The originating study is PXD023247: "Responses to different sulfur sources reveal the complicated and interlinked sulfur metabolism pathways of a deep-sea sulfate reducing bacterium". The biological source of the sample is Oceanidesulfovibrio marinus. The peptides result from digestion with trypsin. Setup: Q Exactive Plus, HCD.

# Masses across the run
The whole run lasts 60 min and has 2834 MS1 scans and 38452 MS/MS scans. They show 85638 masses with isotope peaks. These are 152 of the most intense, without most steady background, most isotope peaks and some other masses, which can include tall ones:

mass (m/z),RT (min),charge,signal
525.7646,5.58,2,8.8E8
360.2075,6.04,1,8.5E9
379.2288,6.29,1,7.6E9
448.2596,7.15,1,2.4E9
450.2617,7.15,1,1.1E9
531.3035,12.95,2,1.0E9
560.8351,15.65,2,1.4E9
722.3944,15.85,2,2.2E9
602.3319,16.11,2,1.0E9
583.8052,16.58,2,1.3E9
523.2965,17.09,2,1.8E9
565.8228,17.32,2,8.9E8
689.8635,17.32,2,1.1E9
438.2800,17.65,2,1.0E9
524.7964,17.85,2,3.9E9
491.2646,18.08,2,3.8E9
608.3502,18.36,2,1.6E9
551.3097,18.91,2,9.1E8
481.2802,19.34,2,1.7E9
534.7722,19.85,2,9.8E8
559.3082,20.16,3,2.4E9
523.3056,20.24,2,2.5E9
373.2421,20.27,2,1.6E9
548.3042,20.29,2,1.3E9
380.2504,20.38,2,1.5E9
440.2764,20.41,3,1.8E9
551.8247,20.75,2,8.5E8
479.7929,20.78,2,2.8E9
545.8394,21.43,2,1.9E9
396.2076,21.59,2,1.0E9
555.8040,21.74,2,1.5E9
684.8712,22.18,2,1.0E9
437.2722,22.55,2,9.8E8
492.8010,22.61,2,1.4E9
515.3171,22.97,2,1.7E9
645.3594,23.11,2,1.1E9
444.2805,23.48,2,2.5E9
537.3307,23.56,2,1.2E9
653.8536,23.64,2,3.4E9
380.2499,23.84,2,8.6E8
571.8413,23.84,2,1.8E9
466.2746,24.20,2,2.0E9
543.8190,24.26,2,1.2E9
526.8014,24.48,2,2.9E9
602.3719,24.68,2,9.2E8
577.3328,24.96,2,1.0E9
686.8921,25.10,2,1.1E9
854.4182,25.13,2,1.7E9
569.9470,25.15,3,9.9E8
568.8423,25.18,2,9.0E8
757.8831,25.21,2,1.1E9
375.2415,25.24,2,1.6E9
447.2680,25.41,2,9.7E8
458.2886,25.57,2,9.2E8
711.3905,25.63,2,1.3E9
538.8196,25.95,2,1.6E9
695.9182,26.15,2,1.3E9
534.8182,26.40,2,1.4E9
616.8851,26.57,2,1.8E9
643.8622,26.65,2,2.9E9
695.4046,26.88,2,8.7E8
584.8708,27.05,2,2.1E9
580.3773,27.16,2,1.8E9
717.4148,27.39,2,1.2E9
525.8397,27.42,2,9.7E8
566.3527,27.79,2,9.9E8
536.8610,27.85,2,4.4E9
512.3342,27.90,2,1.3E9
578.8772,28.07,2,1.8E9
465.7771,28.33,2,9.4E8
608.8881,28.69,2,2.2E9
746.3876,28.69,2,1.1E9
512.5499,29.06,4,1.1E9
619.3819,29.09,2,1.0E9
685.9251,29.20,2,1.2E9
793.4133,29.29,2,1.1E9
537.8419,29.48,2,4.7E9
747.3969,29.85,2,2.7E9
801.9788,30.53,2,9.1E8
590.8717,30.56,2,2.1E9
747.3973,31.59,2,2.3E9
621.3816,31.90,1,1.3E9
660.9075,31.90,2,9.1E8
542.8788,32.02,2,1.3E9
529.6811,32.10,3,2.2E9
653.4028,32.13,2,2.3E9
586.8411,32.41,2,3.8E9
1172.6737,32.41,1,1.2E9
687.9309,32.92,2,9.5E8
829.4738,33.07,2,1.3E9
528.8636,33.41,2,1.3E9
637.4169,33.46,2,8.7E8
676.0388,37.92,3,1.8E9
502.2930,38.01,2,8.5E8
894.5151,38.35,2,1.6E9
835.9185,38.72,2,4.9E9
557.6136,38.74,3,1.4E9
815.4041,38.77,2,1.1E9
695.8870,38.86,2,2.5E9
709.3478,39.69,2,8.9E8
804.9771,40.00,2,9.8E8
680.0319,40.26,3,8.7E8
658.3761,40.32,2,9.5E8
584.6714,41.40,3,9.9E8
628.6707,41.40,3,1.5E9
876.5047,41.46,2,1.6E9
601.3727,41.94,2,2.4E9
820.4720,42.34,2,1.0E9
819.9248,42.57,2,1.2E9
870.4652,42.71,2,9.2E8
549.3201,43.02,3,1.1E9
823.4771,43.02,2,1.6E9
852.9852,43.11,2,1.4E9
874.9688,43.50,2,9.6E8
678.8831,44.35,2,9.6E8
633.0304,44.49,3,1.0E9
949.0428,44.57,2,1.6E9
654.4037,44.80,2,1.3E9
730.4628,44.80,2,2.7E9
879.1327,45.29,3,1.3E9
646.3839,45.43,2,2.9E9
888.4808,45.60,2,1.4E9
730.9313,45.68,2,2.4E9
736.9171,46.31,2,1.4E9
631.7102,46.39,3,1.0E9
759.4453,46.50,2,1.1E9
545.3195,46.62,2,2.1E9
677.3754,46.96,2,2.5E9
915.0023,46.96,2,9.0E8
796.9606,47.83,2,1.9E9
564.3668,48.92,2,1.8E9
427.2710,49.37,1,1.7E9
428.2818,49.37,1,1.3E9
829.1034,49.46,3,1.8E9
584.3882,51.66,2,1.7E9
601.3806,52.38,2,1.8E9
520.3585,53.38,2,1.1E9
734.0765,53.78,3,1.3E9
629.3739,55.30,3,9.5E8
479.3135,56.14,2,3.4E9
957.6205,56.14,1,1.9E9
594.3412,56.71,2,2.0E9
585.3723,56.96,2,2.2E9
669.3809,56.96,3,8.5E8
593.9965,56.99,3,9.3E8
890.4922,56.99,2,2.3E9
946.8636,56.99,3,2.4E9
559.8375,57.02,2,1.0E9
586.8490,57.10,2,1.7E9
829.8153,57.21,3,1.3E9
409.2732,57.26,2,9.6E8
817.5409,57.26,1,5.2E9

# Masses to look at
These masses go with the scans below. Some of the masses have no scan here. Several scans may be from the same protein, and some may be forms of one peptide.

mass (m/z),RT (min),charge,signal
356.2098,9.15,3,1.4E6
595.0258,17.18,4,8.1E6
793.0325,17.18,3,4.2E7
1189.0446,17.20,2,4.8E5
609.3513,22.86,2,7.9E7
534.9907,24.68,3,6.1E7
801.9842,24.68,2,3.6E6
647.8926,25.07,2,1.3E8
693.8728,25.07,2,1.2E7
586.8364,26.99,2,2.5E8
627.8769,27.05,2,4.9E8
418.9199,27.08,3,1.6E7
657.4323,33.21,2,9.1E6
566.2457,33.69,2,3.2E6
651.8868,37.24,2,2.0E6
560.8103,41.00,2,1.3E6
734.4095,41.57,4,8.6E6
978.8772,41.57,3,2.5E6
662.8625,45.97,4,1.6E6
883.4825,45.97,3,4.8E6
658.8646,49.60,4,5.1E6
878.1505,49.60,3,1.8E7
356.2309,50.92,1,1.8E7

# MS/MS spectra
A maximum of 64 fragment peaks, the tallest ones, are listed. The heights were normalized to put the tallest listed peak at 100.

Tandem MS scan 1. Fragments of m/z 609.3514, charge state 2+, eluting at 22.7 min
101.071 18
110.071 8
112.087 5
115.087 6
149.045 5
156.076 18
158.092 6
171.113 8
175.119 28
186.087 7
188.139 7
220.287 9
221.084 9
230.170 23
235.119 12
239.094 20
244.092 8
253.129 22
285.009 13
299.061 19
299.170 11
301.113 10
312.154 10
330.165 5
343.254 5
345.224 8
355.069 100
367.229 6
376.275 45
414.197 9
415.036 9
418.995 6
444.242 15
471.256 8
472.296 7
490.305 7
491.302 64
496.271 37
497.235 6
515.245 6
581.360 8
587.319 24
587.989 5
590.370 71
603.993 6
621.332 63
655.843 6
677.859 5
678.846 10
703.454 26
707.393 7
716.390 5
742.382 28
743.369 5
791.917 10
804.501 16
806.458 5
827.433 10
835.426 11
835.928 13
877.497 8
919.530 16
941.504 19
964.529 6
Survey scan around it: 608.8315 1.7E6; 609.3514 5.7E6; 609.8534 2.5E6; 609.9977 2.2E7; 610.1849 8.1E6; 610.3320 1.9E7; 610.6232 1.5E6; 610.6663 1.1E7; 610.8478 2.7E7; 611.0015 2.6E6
Peptide call: LGQDTLVDK[+229.1629]
Probability correct: 99%
Peak assignments: Imm-Q (101.07), b2+ (171.11), whole tag (230.17), b3+ (299.17), GQD internal (301.11), DTL-H2O internal (312.15), DTL internal (330.17), y1+ (376.28), b4+ (414.20), y2+ (491.30), b5-H2O+ (497.24), b5+ (515.25), y3+ (590.37), y4+ (703.45), y5+ (804.50), y6+ (919.53)

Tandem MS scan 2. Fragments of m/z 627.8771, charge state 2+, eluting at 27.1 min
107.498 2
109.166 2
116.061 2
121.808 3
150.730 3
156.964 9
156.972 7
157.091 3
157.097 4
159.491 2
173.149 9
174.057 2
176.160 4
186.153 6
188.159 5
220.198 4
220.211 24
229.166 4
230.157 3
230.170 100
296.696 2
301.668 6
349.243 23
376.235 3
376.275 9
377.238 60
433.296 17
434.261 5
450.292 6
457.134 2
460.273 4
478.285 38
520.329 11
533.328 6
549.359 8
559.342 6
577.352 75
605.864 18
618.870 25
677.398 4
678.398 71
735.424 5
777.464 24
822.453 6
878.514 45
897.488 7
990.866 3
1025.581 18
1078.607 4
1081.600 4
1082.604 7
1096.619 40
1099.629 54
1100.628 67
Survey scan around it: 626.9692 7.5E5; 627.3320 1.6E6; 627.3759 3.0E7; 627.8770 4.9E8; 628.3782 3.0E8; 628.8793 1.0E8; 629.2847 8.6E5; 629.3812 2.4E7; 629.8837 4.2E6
Peptide call: [+229.1629]-FTVTGSGK[+229.1629]
Probability correct: 99%
Peak assignments: whole tag (230.17), a1+ (349.24), y1+ (376.28), b1+ (377.24), y2+ (433.30), a2+ (450.29), b2-H2O+ (460.27), b2+ (478.29), y3+ (520.33), a3+ (549.36), b3-H2O+ (559.34), b3+ (577.35), parent-H2O++ (618.87), b4+ (678.40), b5+ (735.42), y6+ (777.46), b6+ (822.45), y7+ (878.51)

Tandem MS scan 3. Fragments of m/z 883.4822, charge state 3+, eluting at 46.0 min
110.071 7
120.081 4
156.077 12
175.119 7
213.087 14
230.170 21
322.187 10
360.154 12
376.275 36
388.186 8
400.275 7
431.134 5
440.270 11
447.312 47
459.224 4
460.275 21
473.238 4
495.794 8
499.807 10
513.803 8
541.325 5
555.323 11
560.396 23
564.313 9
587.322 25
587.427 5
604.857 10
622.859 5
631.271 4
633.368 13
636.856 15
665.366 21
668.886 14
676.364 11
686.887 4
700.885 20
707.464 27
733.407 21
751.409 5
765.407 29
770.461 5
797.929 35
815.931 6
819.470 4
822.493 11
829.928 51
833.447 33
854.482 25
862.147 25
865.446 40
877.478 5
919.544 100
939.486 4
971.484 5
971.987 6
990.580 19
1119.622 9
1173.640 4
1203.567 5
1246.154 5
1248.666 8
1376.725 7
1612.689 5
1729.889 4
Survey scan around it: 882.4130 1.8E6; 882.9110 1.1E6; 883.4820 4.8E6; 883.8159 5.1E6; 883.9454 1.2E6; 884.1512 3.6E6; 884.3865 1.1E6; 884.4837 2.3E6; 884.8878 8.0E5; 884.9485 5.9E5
Peptide call: [+229.1629]-K[+229.1629]YEFM[+15.9949]VGAEEAPDFLAK[+229.1629]
Probability correct: 99%
Peak assignments: Imm-F (120.08), PD internal (213.09), whole tag (230.17), PDF internal (360.15), y1+ (376.28), b3++ (440.27), y2+ (447.31), y6++ (460.28), PDFL internal (473.24), y7++ (495.79), b4++ (513.80), y3+ (560.40), b5++ (587.32), b1+ (587.43), b6++ (636.86), b7++ (665.37), b8++ (700.89), y4+ (707.46), b9++ (765.41), y5+ (822.49), b10++ (829.93), parent-CH4SO+++ (862.15), b11++ (865.45), parent-H2O+++ (877.48), y6+ (919.54), b13++ (971.48), b13++ M+1 (971.99), y7+ (990.58), y8+ (1119.62), b5+ (1173.64), y9+ (1248.67), y11+ (1376.73), b11+ (1729.89)

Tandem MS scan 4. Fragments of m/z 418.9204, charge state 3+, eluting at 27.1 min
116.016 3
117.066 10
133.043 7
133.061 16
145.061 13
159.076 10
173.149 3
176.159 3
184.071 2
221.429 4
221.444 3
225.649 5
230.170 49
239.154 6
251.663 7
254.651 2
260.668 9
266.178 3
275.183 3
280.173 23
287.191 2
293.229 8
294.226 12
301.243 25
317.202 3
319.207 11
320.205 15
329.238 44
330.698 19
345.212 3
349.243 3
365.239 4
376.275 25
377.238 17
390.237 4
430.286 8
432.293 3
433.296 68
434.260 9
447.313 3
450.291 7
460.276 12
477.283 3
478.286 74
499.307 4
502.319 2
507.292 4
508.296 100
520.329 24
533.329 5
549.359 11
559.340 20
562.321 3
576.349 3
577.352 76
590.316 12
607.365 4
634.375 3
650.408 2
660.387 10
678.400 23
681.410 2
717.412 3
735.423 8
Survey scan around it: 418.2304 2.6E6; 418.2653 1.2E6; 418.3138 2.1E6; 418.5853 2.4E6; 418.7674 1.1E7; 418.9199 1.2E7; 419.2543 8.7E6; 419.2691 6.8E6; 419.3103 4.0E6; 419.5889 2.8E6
The same neutral mass as scan 2, at another charge and at about the same time. Shared peaks include scan 2's b1+, b2+, b3+, b4+, b5+, y1+, y2+ and y3+.
Peptide call: [+229.1629]-FTVTGSGK[+229.1629]
Probability correct: 99%
Peak assignments: GS-CO internal (117.07), GS internal (145.06), TG internal (159.08), whole tag (230.17), y3-H2O++ (251.66), y3++ (260.67), y4-H2O++ (280.17), y5-H2O++ (330.70), a1+ (349.24), y1+ (376.28), b1+ (377.24), y2+ (433.30), a2+ (450.29), b2-H2O+ (460.28), b2+ (478.29), y3-H2O+ (502.32), y3+ (520.33), a3+ (549.36), b3-H2O+ (559.34), b3+ (577.35), a4+ (650.41), b4-H2O+ (660.39), b4+ (678.40), b5-H2O+ (717.41), b5+ (735.42)

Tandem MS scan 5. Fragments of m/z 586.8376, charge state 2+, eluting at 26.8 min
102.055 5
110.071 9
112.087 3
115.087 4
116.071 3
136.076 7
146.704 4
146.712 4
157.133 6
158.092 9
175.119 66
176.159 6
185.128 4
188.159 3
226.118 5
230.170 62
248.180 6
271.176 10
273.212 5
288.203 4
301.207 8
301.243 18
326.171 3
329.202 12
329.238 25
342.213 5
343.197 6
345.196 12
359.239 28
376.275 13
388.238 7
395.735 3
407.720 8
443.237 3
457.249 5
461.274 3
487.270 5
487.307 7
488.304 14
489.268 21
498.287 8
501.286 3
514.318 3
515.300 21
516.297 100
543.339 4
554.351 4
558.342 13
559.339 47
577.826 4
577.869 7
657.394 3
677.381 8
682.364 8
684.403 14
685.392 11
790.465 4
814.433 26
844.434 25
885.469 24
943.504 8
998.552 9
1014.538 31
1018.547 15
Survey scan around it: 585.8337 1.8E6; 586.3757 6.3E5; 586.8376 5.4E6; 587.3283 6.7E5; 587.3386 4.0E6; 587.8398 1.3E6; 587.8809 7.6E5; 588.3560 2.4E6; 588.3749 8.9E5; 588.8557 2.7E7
Peptide call: [+229.1629]-VC[+57.0215]PVEAIR
Probability correct: 99%
Peak assignments: Imm-E (102.06), Imm-R-NH3 (112.09), y1-NH3+ (158.09), y1+ (175.12), whole tag (230.17), y2-NH3+ (271.18), y2+ (288.20), a1+ (301.24), PVE internal (326.17), b1+ (329.24), y3-NH3+ (342.21), y3+ (359.24), a2+ (461.27), b2+ (489.27), parent-H2O++ (577.83), a4+ (657.39), y6+ (684.40), b4+ (685.39), b5+ (814.43), y7+ (844.43), b6+ (885.47), b7+ (998.55)

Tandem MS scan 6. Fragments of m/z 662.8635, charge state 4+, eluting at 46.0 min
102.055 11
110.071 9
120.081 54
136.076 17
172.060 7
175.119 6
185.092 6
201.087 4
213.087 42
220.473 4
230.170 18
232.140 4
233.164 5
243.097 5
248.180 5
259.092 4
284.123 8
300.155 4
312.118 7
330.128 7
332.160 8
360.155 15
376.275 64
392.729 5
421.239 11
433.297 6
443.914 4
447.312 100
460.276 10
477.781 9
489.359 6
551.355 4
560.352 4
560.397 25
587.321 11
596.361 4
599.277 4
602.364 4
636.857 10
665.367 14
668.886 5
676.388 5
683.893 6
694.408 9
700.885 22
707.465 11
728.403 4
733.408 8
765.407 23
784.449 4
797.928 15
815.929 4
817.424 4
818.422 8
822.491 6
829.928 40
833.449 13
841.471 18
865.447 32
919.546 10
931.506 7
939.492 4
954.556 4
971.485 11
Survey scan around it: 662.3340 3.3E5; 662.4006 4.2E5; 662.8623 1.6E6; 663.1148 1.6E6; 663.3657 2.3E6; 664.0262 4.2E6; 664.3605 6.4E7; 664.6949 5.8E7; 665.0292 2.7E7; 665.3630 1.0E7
The same neutral mass as scan 3, at another charge and at about the same time. Shared peaks include scan 3's b13++, y1+, y2+, y3+, y4+, y5+, y6+ and y6++.
Peptide call: [+229.1629]-K[+229.1629]YEFM[+15.9949]VGAEEAPDFLAK[+229.1629]
Probability correct: 99%
Peak assignments: Imm-E (102.06), Imm-F (120.08), Imm-Y (136.08), PD-CO internal (185.09), AE internal (201.09), PD internal (213.09), whole tag (230.17), EE internal (259.09), APD internal (284.12), AEE-H2O internal (312.12), AEE internal (330.13), PDF internal (360.16), y1+ (376.28), y2+ (447.31), y6++ (460.28), y3+ (560.40), b5++ (587.32), b6++ (636.86), b7++ (665.37), b8++ (700.89), y4+ (707.47), b9++ (765.41), y5+ (822.49), b10++ (829.93), b11++ (865.45), y6+ (919.55), b13++ (971.49)

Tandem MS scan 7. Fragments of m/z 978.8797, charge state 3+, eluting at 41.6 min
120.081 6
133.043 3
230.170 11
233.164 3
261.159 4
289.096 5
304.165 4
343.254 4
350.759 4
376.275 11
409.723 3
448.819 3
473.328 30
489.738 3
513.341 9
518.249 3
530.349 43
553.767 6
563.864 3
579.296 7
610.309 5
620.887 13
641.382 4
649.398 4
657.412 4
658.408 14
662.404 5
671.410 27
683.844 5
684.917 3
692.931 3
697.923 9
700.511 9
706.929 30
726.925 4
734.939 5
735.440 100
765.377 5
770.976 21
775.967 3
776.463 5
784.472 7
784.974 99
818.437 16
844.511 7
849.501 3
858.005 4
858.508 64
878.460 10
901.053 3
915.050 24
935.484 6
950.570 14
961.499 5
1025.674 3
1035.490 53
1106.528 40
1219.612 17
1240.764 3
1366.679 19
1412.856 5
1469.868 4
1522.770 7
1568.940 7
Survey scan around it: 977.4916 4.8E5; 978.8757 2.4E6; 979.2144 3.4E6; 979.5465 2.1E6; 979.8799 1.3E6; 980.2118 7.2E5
Peptide call: [+229.1629]-LK[+229.1629]PVETNTAGVFLAGC[+57.0215]C[+57.0215]QGPK[+229.1629]
Probability correct: 99%
Peak assignments: Imm-F (120.08), Imm-C(cam) (133.04), whole tag (230.17), FL-CO internal (233.16), FL internal (261.16), C[+57.0215]Q internal (289.10), GVF internal (304.17), b1+ (343.25), b2++ (350.76), y1+ (376.28), y5++ (409.72), b4++ (448.82), y2+ (473.33), y6++ (489.74), b5++ (513.34), y7++ (518.25), y3+ (530.35), y8++ (553.77), b6++ (563.86), y9++ (610.31), b7++ (620.89), y4-NH3+ (641.38), y4+ (658.41), b8-H2O++ (662.40), b8++ (671.41), y10++ (683.84), b9-H2O++ (697.92), b2+ (700.51), b9++ (706.93), b10-NH3++ (726.93), b10++ (735.44), b11-H2O++ (775.97), b11-NH3++ (776.46), b11++ (784.97), y5+ (818.44), b12-H2O++ (849.50), b12++ (858.51), b13++ (915.05), b14++ (950.57), b5+ (1025.67), y7+ (1035.49), y8+ (1106.53), y9+ (1219.61), b7+ (1240.76), y10+ (1366.68), b9+ (1412.86), b10+ (1469.87), y12+ (1522.77), b11+ (1568.94)

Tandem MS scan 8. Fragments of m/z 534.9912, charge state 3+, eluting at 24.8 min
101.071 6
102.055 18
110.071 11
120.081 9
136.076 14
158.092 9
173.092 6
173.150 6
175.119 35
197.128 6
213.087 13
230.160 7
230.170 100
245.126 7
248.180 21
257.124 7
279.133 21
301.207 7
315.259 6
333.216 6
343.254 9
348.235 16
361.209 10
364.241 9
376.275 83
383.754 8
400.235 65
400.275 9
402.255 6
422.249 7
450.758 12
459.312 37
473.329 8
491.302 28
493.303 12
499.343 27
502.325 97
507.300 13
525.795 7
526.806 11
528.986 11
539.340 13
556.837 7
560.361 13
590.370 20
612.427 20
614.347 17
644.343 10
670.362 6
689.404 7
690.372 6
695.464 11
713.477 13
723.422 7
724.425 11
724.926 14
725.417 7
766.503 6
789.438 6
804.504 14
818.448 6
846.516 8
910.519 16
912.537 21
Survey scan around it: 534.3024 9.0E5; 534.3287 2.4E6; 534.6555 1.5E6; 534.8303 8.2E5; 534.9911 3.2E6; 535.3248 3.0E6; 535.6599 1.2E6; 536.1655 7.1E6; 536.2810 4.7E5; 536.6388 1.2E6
Compared with scan 1, this peptide measures about 385.26 Da heavier. The peaks in common include that scan's y1+, y2+, y3+ and y5+.
Peptide call: [+229.1629]-RLGQDTLVDK[+229.1629]
Probability correct: 99%
Peak assignments: Imm-Q (101.07), whole tag (230.17), y1+ (376.28), b5++ (400.24), b6++ (450.76), y2+ (491.30), b7++ (507.30), parent-H2O+++ (528.99), b8++ (556.84), y3+ (590.37), b9++ (614.35), y5+ (804.50)

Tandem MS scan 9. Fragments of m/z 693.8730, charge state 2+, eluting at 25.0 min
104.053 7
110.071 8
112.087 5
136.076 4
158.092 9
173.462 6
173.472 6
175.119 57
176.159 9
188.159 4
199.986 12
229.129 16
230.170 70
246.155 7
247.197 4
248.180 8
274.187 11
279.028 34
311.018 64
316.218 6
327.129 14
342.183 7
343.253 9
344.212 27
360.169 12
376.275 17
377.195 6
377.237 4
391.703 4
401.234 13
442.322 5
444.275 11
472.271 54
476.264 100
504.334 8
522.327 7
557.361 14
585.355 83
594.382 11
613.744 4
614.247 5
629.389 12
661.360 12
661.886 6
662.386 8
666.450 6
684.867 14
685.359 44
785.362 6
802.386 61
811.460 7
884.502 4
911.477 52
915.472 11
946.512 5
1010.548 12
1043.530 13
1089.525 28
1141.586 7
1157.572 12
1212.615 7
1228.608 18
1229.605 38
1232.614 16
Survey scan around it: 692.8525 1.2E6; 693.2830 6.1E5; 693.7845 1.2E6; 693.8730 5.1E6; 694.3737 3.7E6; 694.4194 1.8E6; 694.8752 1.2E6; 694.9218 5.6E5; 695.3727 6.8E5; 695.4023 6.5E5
Peptide call: [+229.1629]-NGALPGGDVMAR
Probability correct: 99%
Peak assignments: Imm-M (104.05), Imm-R-NH3 (112.09), y1-NH3+ (158.09), y1+ (175.12), y2-NH3+ (229.13), whole tag (230.17), y2+ (246.16), a1+ (316.22), PGGD internal (327.13), b1+ (344.21), y3-NH3+ (360.17), y3+ (377.20), b2+ (401.23), a3+ (444.28), b3+ (472.27), y4+ (476.26), a4+ (557.36), b4+ (585.36), parent-H2O++ (684.87), parent-NH3++ (685.36), y8-NH3+ (785.36), y8+ (802.39), b8+ (911.48), y9+ (915.47), b9+ (1010.55), y11+ (1043.53), b10+ (1141.59), b11+ (1212.62)

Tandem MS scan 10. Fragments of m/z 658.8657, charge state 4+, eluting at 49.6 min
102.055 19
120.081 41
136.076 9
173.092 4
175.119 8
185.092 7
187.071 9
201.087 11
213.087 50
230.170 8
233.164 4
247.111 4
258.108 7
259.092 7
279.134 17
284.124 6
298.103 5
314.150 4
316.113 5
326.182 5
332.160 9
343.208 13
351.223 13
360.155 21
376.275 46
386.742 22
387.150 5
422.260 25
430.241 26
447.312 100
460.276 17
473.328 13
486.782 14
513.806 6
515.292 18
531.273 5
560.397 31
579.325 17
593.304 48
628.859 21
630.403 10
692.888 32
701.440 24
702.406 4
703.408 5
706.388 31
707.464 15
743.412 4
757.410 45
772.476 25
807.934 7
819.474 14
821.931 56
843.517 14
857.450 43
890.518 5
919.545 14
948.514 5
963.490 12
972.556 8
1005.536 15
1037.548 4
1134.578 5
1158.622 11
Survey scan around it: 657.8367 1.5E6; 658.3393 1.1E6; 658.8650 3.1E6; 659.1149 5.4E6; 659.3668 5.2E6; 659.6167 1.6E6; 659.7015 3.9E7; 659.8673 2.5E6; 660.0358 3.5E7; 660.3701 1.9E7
Compared with scan 3, the neutral mass is about 15.99 Da lighter. The peaks in common include that scan's b4++, y1+, y2+, y3+, y4+, y6+ and y6++. Shifted by that mass, divided by the ion's charge: scan 3's b5++ to 579.33, b6++ to 628.86, b8++ to 692.89, b9++ to 757.41, b10++ to 821.93.
Peptide call: [+229.1629]-K[+229.1629]YEFMVGAEEAPDFLAK[+229.1629]
Probability correct: 99%
Peak assignments: Imm-E (102.06), Imm-F (120.08), Imm-Y (136.08), AE-CO internal (173.09), PD-CO internal (185.09), AE internal (201.09), PD internal (213.09), whole tag (230.17), GAE internal (258.11), EE internal (259.09), APD internal (284.12), PDF internal (360.16), y1+ (376.28), GAEE internal (387.15), y2+ (447.31), y6++ (460.28), b4++ (513.81), y3+ (560.40), b5++ (579.33), b6++ (628.86), b8++ (692.89), y4+ (707.46), b9++ (757.41), b10++ (821.93), b11++ (857.45), y6+ (919.55), b13++ (963.49)
Likely interfering peptide: [+229.1629]-ISSLAAAEGELLYSPAR (3+), giving y1+ (175.12), y3+ (343.21), y4+ (430.24), y5+ (593.30), b4+ (630.40), b5+ (701.44), y6+ (706.39), b6+ (772.48), y7+ (819.47), b7+ (843.52), y8+ (948.51), b8+ (972.56), y9+ (1005.54), y10+ (1134.58), b10+ (1158.62)

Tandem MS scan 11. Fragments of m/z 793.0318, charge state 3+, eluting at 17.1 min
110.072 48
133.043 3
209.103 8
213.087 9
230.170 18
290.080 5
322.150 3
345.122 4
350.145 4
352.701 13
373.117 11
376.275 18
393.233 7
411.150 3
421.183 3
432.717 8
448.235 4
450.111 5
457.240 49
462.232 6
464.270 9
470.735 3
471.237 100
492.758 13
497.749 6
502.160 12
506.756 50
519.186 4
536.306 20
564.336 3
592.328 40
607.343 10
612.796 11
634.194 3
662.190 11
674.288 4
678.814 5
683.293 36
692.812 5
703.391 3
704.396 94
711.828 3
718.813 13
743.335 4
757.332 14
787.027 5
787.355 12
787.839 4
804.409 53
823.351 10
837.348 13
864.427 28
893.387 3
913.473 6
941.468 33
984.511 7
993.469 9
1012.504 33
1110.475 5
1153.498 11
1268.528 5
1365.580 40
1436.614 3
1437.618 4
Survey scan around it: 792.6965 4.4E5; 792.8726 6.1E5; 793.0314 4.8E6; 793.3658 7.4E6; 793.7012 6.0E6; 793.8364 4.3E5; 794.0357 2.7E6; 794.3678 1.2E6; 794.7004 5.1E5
Peptide call: [+229.1629]-YAQPDHAPDC[+57.0215]EC[+57.0215]PAC[+57.0215]K[+229.1629]
Probability correct: 99%
Peak assignments: Imm-H (110.07), Imm-C(cam) (133.04), HA internal (209.10), PD internal (213.09), whole tag (230.17), C[+57.0215]E internal (290.08), PDH internal (350.15), y4++ (352.70), PDC[+57.0215] internal (373.12), y1+ (376.28), b1+ (393.23), PDHA internal (421.18), y5++ (432.72), C[+57.0215]EC[+57.0215] internal (450.11), b6-H2O++ (462.23), b2+ (464.27), b6++ (471.24), b7-H2O++ (497.75), PDC[+57.0215]E internal (502.16), b7++ (506.76), y2+ (536.31), a3+ (564.34), b3+ (592.33), y3+ (607.34), b9++ (612.80), PDC[+57.0215]EC[+57.0215] internal (662.19), y9-H2O++ (674.29), y9++ (683.29), b10++ (692.81), y4+ (704.40), y10++ (718.81), b11++ (757.33), parent-H2O+++ (787.03), parent-H2O+++ M+1 (787.36), b5+ (804.41), b12++ (837.35), y5+ (864.43), y13++ (893.39), a6+ (913.47), b6+ (941.47), a7+ (984.51), y6+ (993.47), b7+ (1012.50), y7+ (1153.50), y8+ (1268.53), y9+ (1365.58), y10+ (1436.61), y10+ M+1 (1437.62)

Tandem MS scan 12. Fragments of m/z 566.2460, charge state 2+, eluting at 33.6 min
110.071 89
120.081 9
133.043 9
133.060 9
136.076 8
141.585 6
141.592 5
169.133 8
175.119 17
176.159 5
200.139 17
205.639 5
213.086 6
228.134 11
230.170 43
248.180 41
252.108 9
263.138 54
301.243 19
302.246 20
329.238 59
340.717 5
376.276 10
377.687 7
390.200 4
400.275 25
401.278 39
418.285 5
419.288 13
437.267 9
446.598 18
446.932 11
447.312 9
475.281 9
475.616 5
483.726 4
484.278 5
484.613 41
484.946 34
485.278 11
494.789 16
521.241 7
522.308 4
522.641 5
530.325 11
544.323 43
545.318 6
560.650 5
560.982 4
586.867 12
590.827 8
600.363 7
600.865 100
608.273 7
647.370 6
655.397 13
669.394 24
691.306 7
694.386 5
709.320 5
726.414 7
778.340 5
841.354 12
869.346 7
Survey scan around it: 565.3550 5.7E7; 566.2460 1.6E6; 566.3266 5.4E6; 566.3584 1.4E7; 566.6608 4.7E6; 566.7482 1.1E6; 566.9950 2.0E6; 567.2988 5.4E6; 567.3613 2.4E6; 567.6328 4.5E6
Peptide call: [+229.1629]-C[+57.0215]MSTC[+57.0215]PF
Probability correct: 40%
Peak assignments: Imm-F (120.08), Imm-C(cam) (133.04), whole tag (230.17), y2+ (263.14), b1+ (390.20), b2+ (521.24), b3+ (608.27), b4-H2O+ (691.31), b4+ (709.32), a5+ (841.35), b5+ (869.35)

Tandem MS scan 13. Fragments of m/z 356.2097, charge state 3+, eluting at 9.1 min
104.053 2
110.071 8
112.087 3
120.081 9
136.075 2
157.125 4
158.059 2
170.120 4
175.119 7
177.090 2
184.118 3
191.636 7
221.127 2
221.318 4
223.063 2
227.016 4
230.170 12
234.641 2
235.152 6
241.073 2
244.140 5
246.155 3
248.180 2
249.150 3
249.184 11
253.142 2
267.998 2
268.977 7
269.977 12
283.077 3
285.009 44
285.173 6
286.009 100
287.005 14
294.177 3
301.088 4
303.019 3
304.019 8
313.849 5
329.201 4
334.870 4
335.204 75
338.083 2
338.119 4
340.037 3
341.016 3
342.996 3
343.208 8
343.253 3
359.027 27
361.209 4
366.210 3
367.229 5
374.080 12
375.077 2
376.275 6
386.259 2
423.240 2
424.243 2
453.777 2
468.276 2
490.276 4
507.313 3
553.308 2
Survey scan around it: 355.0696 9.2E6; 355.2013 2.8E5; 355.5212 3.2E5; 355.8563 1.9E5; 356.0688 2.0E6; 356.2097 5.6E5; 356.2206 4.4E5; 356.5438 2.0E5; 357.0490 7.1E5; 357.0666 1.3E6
Peptide call: [+229.1629]-HGRSGPAR
Probability correct: 65%
Peak assignments: Imm-H (110.07), Imm-R-NH3 (112.09), y1+ (175.12), b1++ (184.12), whole tag (230.17), y2+ (246.16), y3+ (343.21), b1+ (367.23)

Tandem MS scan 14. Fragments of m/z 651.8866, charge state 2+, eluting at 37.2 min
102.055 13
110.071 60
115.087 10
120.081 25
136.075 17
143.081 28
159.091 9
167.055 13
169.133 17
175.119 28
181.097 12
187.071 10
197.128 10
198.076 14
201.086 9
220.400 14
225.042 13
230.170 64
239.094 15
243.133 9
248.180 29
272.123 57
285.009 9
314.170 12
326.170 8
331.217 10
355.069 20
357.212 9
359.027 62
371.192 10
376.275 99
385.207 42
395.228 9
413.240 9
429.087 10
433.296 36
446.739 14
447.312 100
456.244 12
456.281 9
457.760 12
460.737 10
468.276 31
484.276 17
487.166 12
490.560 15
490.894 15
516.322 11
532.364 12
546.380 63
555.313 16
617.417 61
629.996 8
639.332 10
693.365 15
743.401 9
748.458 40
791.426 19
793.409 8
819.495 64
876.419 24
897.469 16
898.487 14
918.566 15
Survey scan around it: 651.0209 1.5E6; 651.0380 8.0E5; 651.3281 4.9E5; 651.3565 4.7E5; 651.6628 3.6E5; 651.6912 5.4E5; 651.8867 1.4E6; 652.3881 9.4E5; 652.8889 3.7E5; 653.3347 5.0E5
Peptide call: AAELVAMAVAK[+229.1629]
Probability correct: 99%
Peak assignments: Imm-E (102.06), a2+ (115.09), b2+ (143.08), AE internal (201.09), whole tag (230.17), EL internal (243.13), b3+ (272.12), AEL internal (314.17), a4+ (357.21), y1+ (376.28), b4+ (385.21), AELV internal (413.24), y2+ (447.31), a5+ (456.28), b5+ (484.28), y8++ (516.32), y3+ (546.38), b6+ (555.31), y4+ (617.42), y5+ (748.46), y6+ (819.50), y7+ (918.57)

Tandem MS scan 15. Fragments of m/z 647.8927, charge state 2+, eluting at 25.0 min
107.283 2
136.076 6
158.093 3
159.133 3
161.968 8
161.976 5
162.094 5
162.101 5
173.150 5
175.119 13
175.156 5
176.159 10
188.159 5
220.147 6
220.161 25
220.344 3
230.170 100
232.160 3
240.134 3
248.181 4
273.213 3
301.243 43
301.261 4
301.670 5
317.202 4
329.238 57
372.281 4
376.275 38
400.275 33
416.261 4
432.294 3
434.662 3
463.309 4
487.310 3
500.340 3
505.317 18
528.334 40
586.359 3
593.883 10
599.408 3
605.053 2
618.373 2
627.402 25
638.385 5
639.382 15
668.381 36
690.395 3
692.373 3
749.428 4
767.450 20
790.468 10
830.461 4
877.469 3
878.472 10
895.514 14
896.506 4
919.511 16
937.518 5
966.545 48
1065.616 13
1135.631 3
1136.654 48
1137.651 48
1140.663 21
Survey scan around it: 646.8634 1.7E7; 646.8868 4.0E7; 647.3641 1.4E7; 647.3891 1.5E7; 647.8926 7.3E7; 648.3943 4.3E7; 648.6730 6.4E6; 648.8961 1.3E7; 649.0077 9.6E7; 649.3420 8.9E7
Peptide call: [+229.1629]-VAQVYEK[+229.1629]
Probability correct: 99%
Peak assignments: Imm-Y (136.08), whole tag (230.17), a1+ (301.24), b1+ (329.24), a2+ (372.28), y1+ (376.28), b2+ (400.28), y2-H2O+ (487.31), a3+ (500.34), y2+ (505.32), b3+ (528.33), a4+ (599.41), b4+ (627.40), parent-NH3++ (639.38), y3+ (668.38), y4+ (767.45), b5+ (790.47), y5+ (895.51), b6+ (919.51), y6+ (966.55)

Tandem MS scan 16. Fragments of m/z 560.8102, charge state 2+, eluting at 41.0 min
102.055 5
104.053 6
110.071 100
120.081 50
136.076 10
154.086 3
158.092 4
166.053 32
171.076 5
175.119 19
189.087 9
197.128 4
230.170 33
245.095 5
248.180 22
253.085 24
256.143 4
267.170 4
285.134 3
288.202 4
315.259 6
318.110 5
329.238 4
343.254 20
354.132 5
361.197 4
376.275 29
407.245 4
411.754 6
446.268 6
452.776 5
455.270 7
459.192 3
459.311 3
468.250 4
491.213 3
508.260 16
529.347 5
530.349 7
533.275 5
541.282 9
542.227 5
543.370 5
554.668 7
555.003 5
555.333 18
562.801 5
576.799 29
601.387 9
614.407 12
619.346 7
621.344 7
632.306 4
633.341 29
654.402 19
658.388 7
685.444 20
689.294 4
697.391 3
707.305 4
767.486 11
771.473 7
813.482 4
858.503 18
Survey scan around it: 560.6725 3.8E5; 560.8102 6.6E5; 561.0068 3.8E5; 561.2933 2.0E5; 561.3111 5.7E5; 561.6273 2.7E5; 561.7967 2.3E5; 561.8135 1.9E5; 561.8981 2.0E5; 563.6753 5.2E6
Peptide call: [+229.1629]-IPDVITSM[+15.9949]
Probability correct: 99%
Peak assignments: y1-CH4SO+ (102.06), Imm-M (104.05), y1+ (166.05), y2-CH4SO+ (189.09), whole tag (230.17), y2+ (253.09), a1+ (315.26), b1+ (343.25), y3+ (354.13), b3+ (555.33), b4+ (654.40), b5+ (767.49)

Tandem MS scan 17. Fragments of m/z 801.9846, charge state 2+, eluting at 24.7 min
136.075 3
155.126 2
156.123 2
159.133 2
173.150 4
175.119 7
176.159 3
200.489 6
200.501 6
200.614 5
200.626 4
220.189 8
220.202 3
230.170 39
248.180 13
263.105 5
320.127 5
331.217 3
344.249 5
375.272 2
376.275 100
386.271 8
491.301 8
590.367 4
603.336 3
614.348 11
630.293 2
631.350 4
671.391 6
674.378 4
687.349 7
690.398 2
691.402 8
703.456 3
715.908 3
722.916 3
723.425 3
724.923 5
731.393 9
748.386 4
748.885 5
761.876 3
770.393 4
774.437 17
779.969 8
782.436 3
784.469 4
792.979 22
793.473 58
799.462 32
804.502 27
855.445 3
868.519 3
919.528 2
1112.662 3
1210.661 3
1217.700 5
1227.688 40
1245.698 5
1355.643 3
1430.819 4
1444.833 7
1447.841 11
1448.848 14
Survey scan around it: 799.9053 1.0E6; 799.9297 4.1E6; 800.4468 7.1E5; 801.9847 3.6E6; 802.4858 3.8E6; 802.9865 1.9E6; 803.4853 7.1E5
Same neutral mass as scan 8, at another charge and at about the same time. Recurring here: scan 8's b9++, y1+, y2+, y3+ and y5+.
Peptide call: [+229.1629]-RLGQDTLVDK[+229.1629]
Probability correct: 99%
Peak assignments: whole tag (230.17), y1+ (376.28), b1+ (386.27), y2+ (491.30), y3+ (590.37), b9++ (614.35), y4+ (703.46), b5-NH3+ (782.44), parent-H2O++ (792.98), parent-NH3++ (793.47), b5+ (799.46), y5+ (804.50), y6+ (919.53), b8+ (1112.66), b9-NH3+ (1210.66), y9+ (1217.70), b9+ (1227.69)

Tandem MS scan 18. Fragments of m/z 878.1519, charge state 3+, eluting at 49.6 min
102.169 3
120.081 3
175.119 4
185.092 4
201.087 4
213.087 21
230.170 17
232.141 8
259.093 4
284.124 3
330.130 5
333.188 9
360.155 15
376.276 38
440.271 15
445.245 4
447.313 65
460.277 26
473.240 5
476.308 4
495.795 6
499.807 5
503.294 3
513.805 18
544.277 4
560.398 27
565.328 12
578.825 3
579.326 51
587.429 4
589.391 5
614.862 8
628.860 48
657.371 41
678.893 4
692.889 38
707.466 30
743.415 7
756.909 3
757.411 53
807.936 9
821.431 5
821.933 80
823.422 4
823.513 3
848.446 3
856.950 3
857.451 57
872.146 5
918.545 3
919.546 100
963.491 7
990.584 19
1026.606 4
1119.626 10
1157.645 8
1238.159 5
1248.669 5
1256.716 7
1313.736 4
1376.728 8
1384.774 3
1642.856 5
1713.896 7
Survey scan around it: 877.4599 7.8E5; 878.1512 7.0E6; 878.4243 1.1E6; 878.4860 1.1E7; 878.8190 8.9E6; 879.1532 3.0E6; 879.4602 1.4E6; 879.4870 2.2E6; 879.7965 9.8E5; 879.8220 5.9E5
Same neutral mass as scan 10, in a different charge state and at about the same time. Shared peaks include that scan's b11++, b13++, y1+, y2+, y3+, y4+, y6+ and y6++.
Peptide call: [+229.1629]-K[+229.1629]YEFMVGAEEAPDFLAK[+229.1629]
Probability correct: 99%
Peak assignments: Imm-F (120.08), PD-CO internal (185.09), AE internal (201.09), PD internal (213.09), whole tag (230.17), EE internal (259.09), APD internal (284.12), AEE internal (330.13), PDF internal (360.16), y1+ (376.28), b3++ (440.27), y2+ (447.31), y6++ (460.28), PDFL internal (473.24), y7++ (495.80), b4++ (513.81), PDFLA internal (544.28), y3+ (560.40), b5++ (579.33), b1+ (587.43), b6++ (628.86), b7++ (657.37), b8++ (692.89), y4+ (707.47), b9++ (757.41), b10++ (821.93), b11-H2O++ (848.45), b11++ (857.45), parent-H2O+++ (872.15), y6+ (919.55), b13++ (963.49), y7+ (990.58), b4+ (1026.61), y8+ (1119.63), b5+ (1157.65), y9+ (1248.67), b6+ (1256.72), b7+ (1313.74), y11+ (1376.73), b8+ (1384.77), b10+ (1642.86), b11+ (1713.90)

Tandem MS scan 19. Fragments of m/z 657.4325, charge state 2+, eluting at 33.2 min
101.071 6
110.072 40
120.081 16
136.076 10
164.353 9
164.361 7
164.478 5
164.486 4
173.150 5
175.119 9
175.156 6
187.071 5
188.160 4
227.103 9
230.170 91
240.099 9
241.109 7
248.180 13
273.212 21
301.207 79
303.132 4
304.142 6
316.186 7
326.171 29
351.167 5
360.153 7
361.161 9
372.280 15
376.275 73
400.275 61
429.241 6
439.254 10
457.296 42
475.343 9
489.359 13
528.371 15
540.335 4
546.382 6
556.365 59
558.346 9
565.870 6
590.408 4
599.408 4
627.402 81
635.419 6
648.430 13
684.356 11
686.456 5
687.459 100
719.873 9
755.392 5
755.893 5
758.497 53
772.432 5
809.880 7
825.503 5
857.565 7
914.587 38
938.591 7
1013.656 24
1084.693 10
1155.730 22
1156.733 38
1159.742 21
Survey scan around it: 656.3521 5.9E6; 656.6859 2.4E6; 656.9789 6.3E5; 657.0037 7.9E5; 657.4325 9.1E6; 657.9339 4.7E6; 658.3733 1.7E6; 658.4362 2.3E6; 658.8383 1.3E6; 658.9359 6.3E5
Peptide call: [+229.1629]-AVGVAPTLK[+229.1629]
Probability correct: 99%
Peak assignments: whole tag (230.17), a1+ (273.21), b1+ (301.21), a2+ (372.28), y1+ (376.28), b2+ (400.28), b3+ (457.30), y2+ (489.36), a4+ (528.37), b4+ (556.37), y3+ (590.41), a5+ (599.41), b5+ (627.40), parent-H2O++ (648.43), y4+ (687.46), y5+ (758.50), b7+ (825.50), y6+ (857.57), y7+ (914.59), b8+ (938.59), y8+ (1013.66)

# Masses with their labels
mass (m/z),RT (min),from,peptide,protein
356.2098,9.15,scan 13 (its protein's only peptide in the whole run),[+229.1629]-HGRSGPAR (uncertain),"GNAT family N-acetyltransferase (A0ABX6NLT7), if the peptide is right (rests on one peptide)"
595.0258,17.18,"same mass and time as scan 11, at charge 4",[+229.1629]-YAQPDHAPDC[+57.0215]EC[+57.0215]PAC[+57.0215]K[+229.1629],GAK system XXXCH domain-containing protein (A0A6P1ZH89)
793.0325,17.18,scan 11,[+229.1629]-YAQPDHAPDC[+57.0215]EC[+57.0215]PAC[+57.0215]K[+229.1629],GAK system XXXCH domain-containing protein (A0A6P1ZH89)
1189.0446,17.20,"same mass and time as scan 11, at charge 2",[+229.1629]-YAQPDHAPDC[+57.0215]EC[+57.0215]PAC[+57.0215]K[+229.1629],GAK system XXXCH domain-containing protein (A0A6P1ZH89)
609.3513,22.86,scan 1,LGQDTLVDK[+229.1629],rpmI
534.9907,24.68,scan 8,[+229.1629]-RLGQDTLVDK[+229.1629],rpmI
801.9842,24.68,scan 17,[+229.1629]-RLGQDTLVDK[+229.1629],rpmI
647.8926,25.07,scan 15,[+229.1629]-VAQVYEK[+229.1629],Disulfide reductase (A0A6P1ZBR9)
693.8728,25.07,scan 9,[+229.1629]-NGALPGGDVMAR,GAK system XXXCH domain-containing protein (A0A6P1ZH89)
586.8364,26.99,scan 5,[+229.1629]-VC[+57.0215]PVEAIR,Disulfide reductase (A0A6P1ZBR9)
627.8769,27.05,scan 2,[+229.1629]-FTVTGSGK[+229.1629],rpmI
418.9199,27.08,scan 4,[+229.1629]-FTVTGSGK[+229.1629],rpmI
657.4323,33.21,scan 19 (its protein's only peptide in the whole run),[+229.1629]-AVGVAPTLK[+229.1629],Serine/threonine-protein phosphatase (A0A6P1ZGM3) (rests on one peptide)
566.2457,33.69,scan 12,[+229.1629]-C[+57.0215]MSTC[+57.0215]PF (only a guess),"Disulfide reductase (A0A6P1ZBR9), if the peptide is right"
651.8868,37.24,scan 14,AAELVAMAVAK[+229.1629],Disulfide reductase (A0A6P1ZBR9)
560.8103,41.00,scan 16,[+229.1629]-IPDVITSM[+15.9949],Disulfide reductase (A0A6P1ZBR9)
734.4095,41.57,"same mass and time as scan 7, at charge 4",[+229.1629]-LK[+229.1629]PVETNTAGVFLAGC[+57.0215]C[+57.0215]QGPK[+229.1629],Disulfide reductase (A0A6P1ZBR9)
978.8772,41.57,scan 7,[+229.1629]-LK[+229.1629]PVETNTAGVFLAGC[+57.0215]C[+57.0215]QGPK[+229.1629],Disulfide reductase (A0A6P1ZBR9)
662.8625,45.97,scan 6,[+229.1629]-K[+229.1629]YEFM[+15.9949]VGAEEAPDFLAK[+229.1629],GAK system XXXCH domain-containing protein (A0A6P1ZH89)
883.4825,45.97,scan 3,[+229.1629]-K[+229.1629]YEFM[+15.9949]VGAEEAPDFLAK[+229.1629],GAK system XXXCH domain-containing protein (A0A6P1ZH89)
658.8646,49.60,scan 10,[+229.1629]-K[+229.1629]YEFMVGAEEAPDFLAK[+229.1629],GAK system XXXCH domain-containing protein (A0A6P1ZH89)
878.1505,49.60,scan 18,[+229.1629]-K[+229.1629]YEFMVGAEEAPDFLAK[+229.1629],GAK system XXXCH domain-containing protein (A0A6P1ZH89)
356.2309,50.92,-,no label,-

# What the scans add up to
- Scans 1, 2, 4, 8 and 17: 3 peptides of Large ribosomal subunit protein bL35 (rpmI, A0A6P1ZNS5). These scans cover residues 14-21 and 43-52 of its 66 residues.
- Scans 3, 6, 9, 10, 11 and 18: 3 peptides of GAK system XXXCH domain-containing protein (DQK91_12515, A0A6P1ZH89). These scans cover residues 8-24, 68-83 and 118-129 of its 189 residues.
- Scans 5, 7, 14, 15 and 16: 5 peptides of Disulfide reductase (DQK91_21720, A0A6P1ZBR9). These scans cover residues 114-124, 304-311, 348-355, 459-465 and 525-545 of its 659 residues. Scan 12 may belong here too.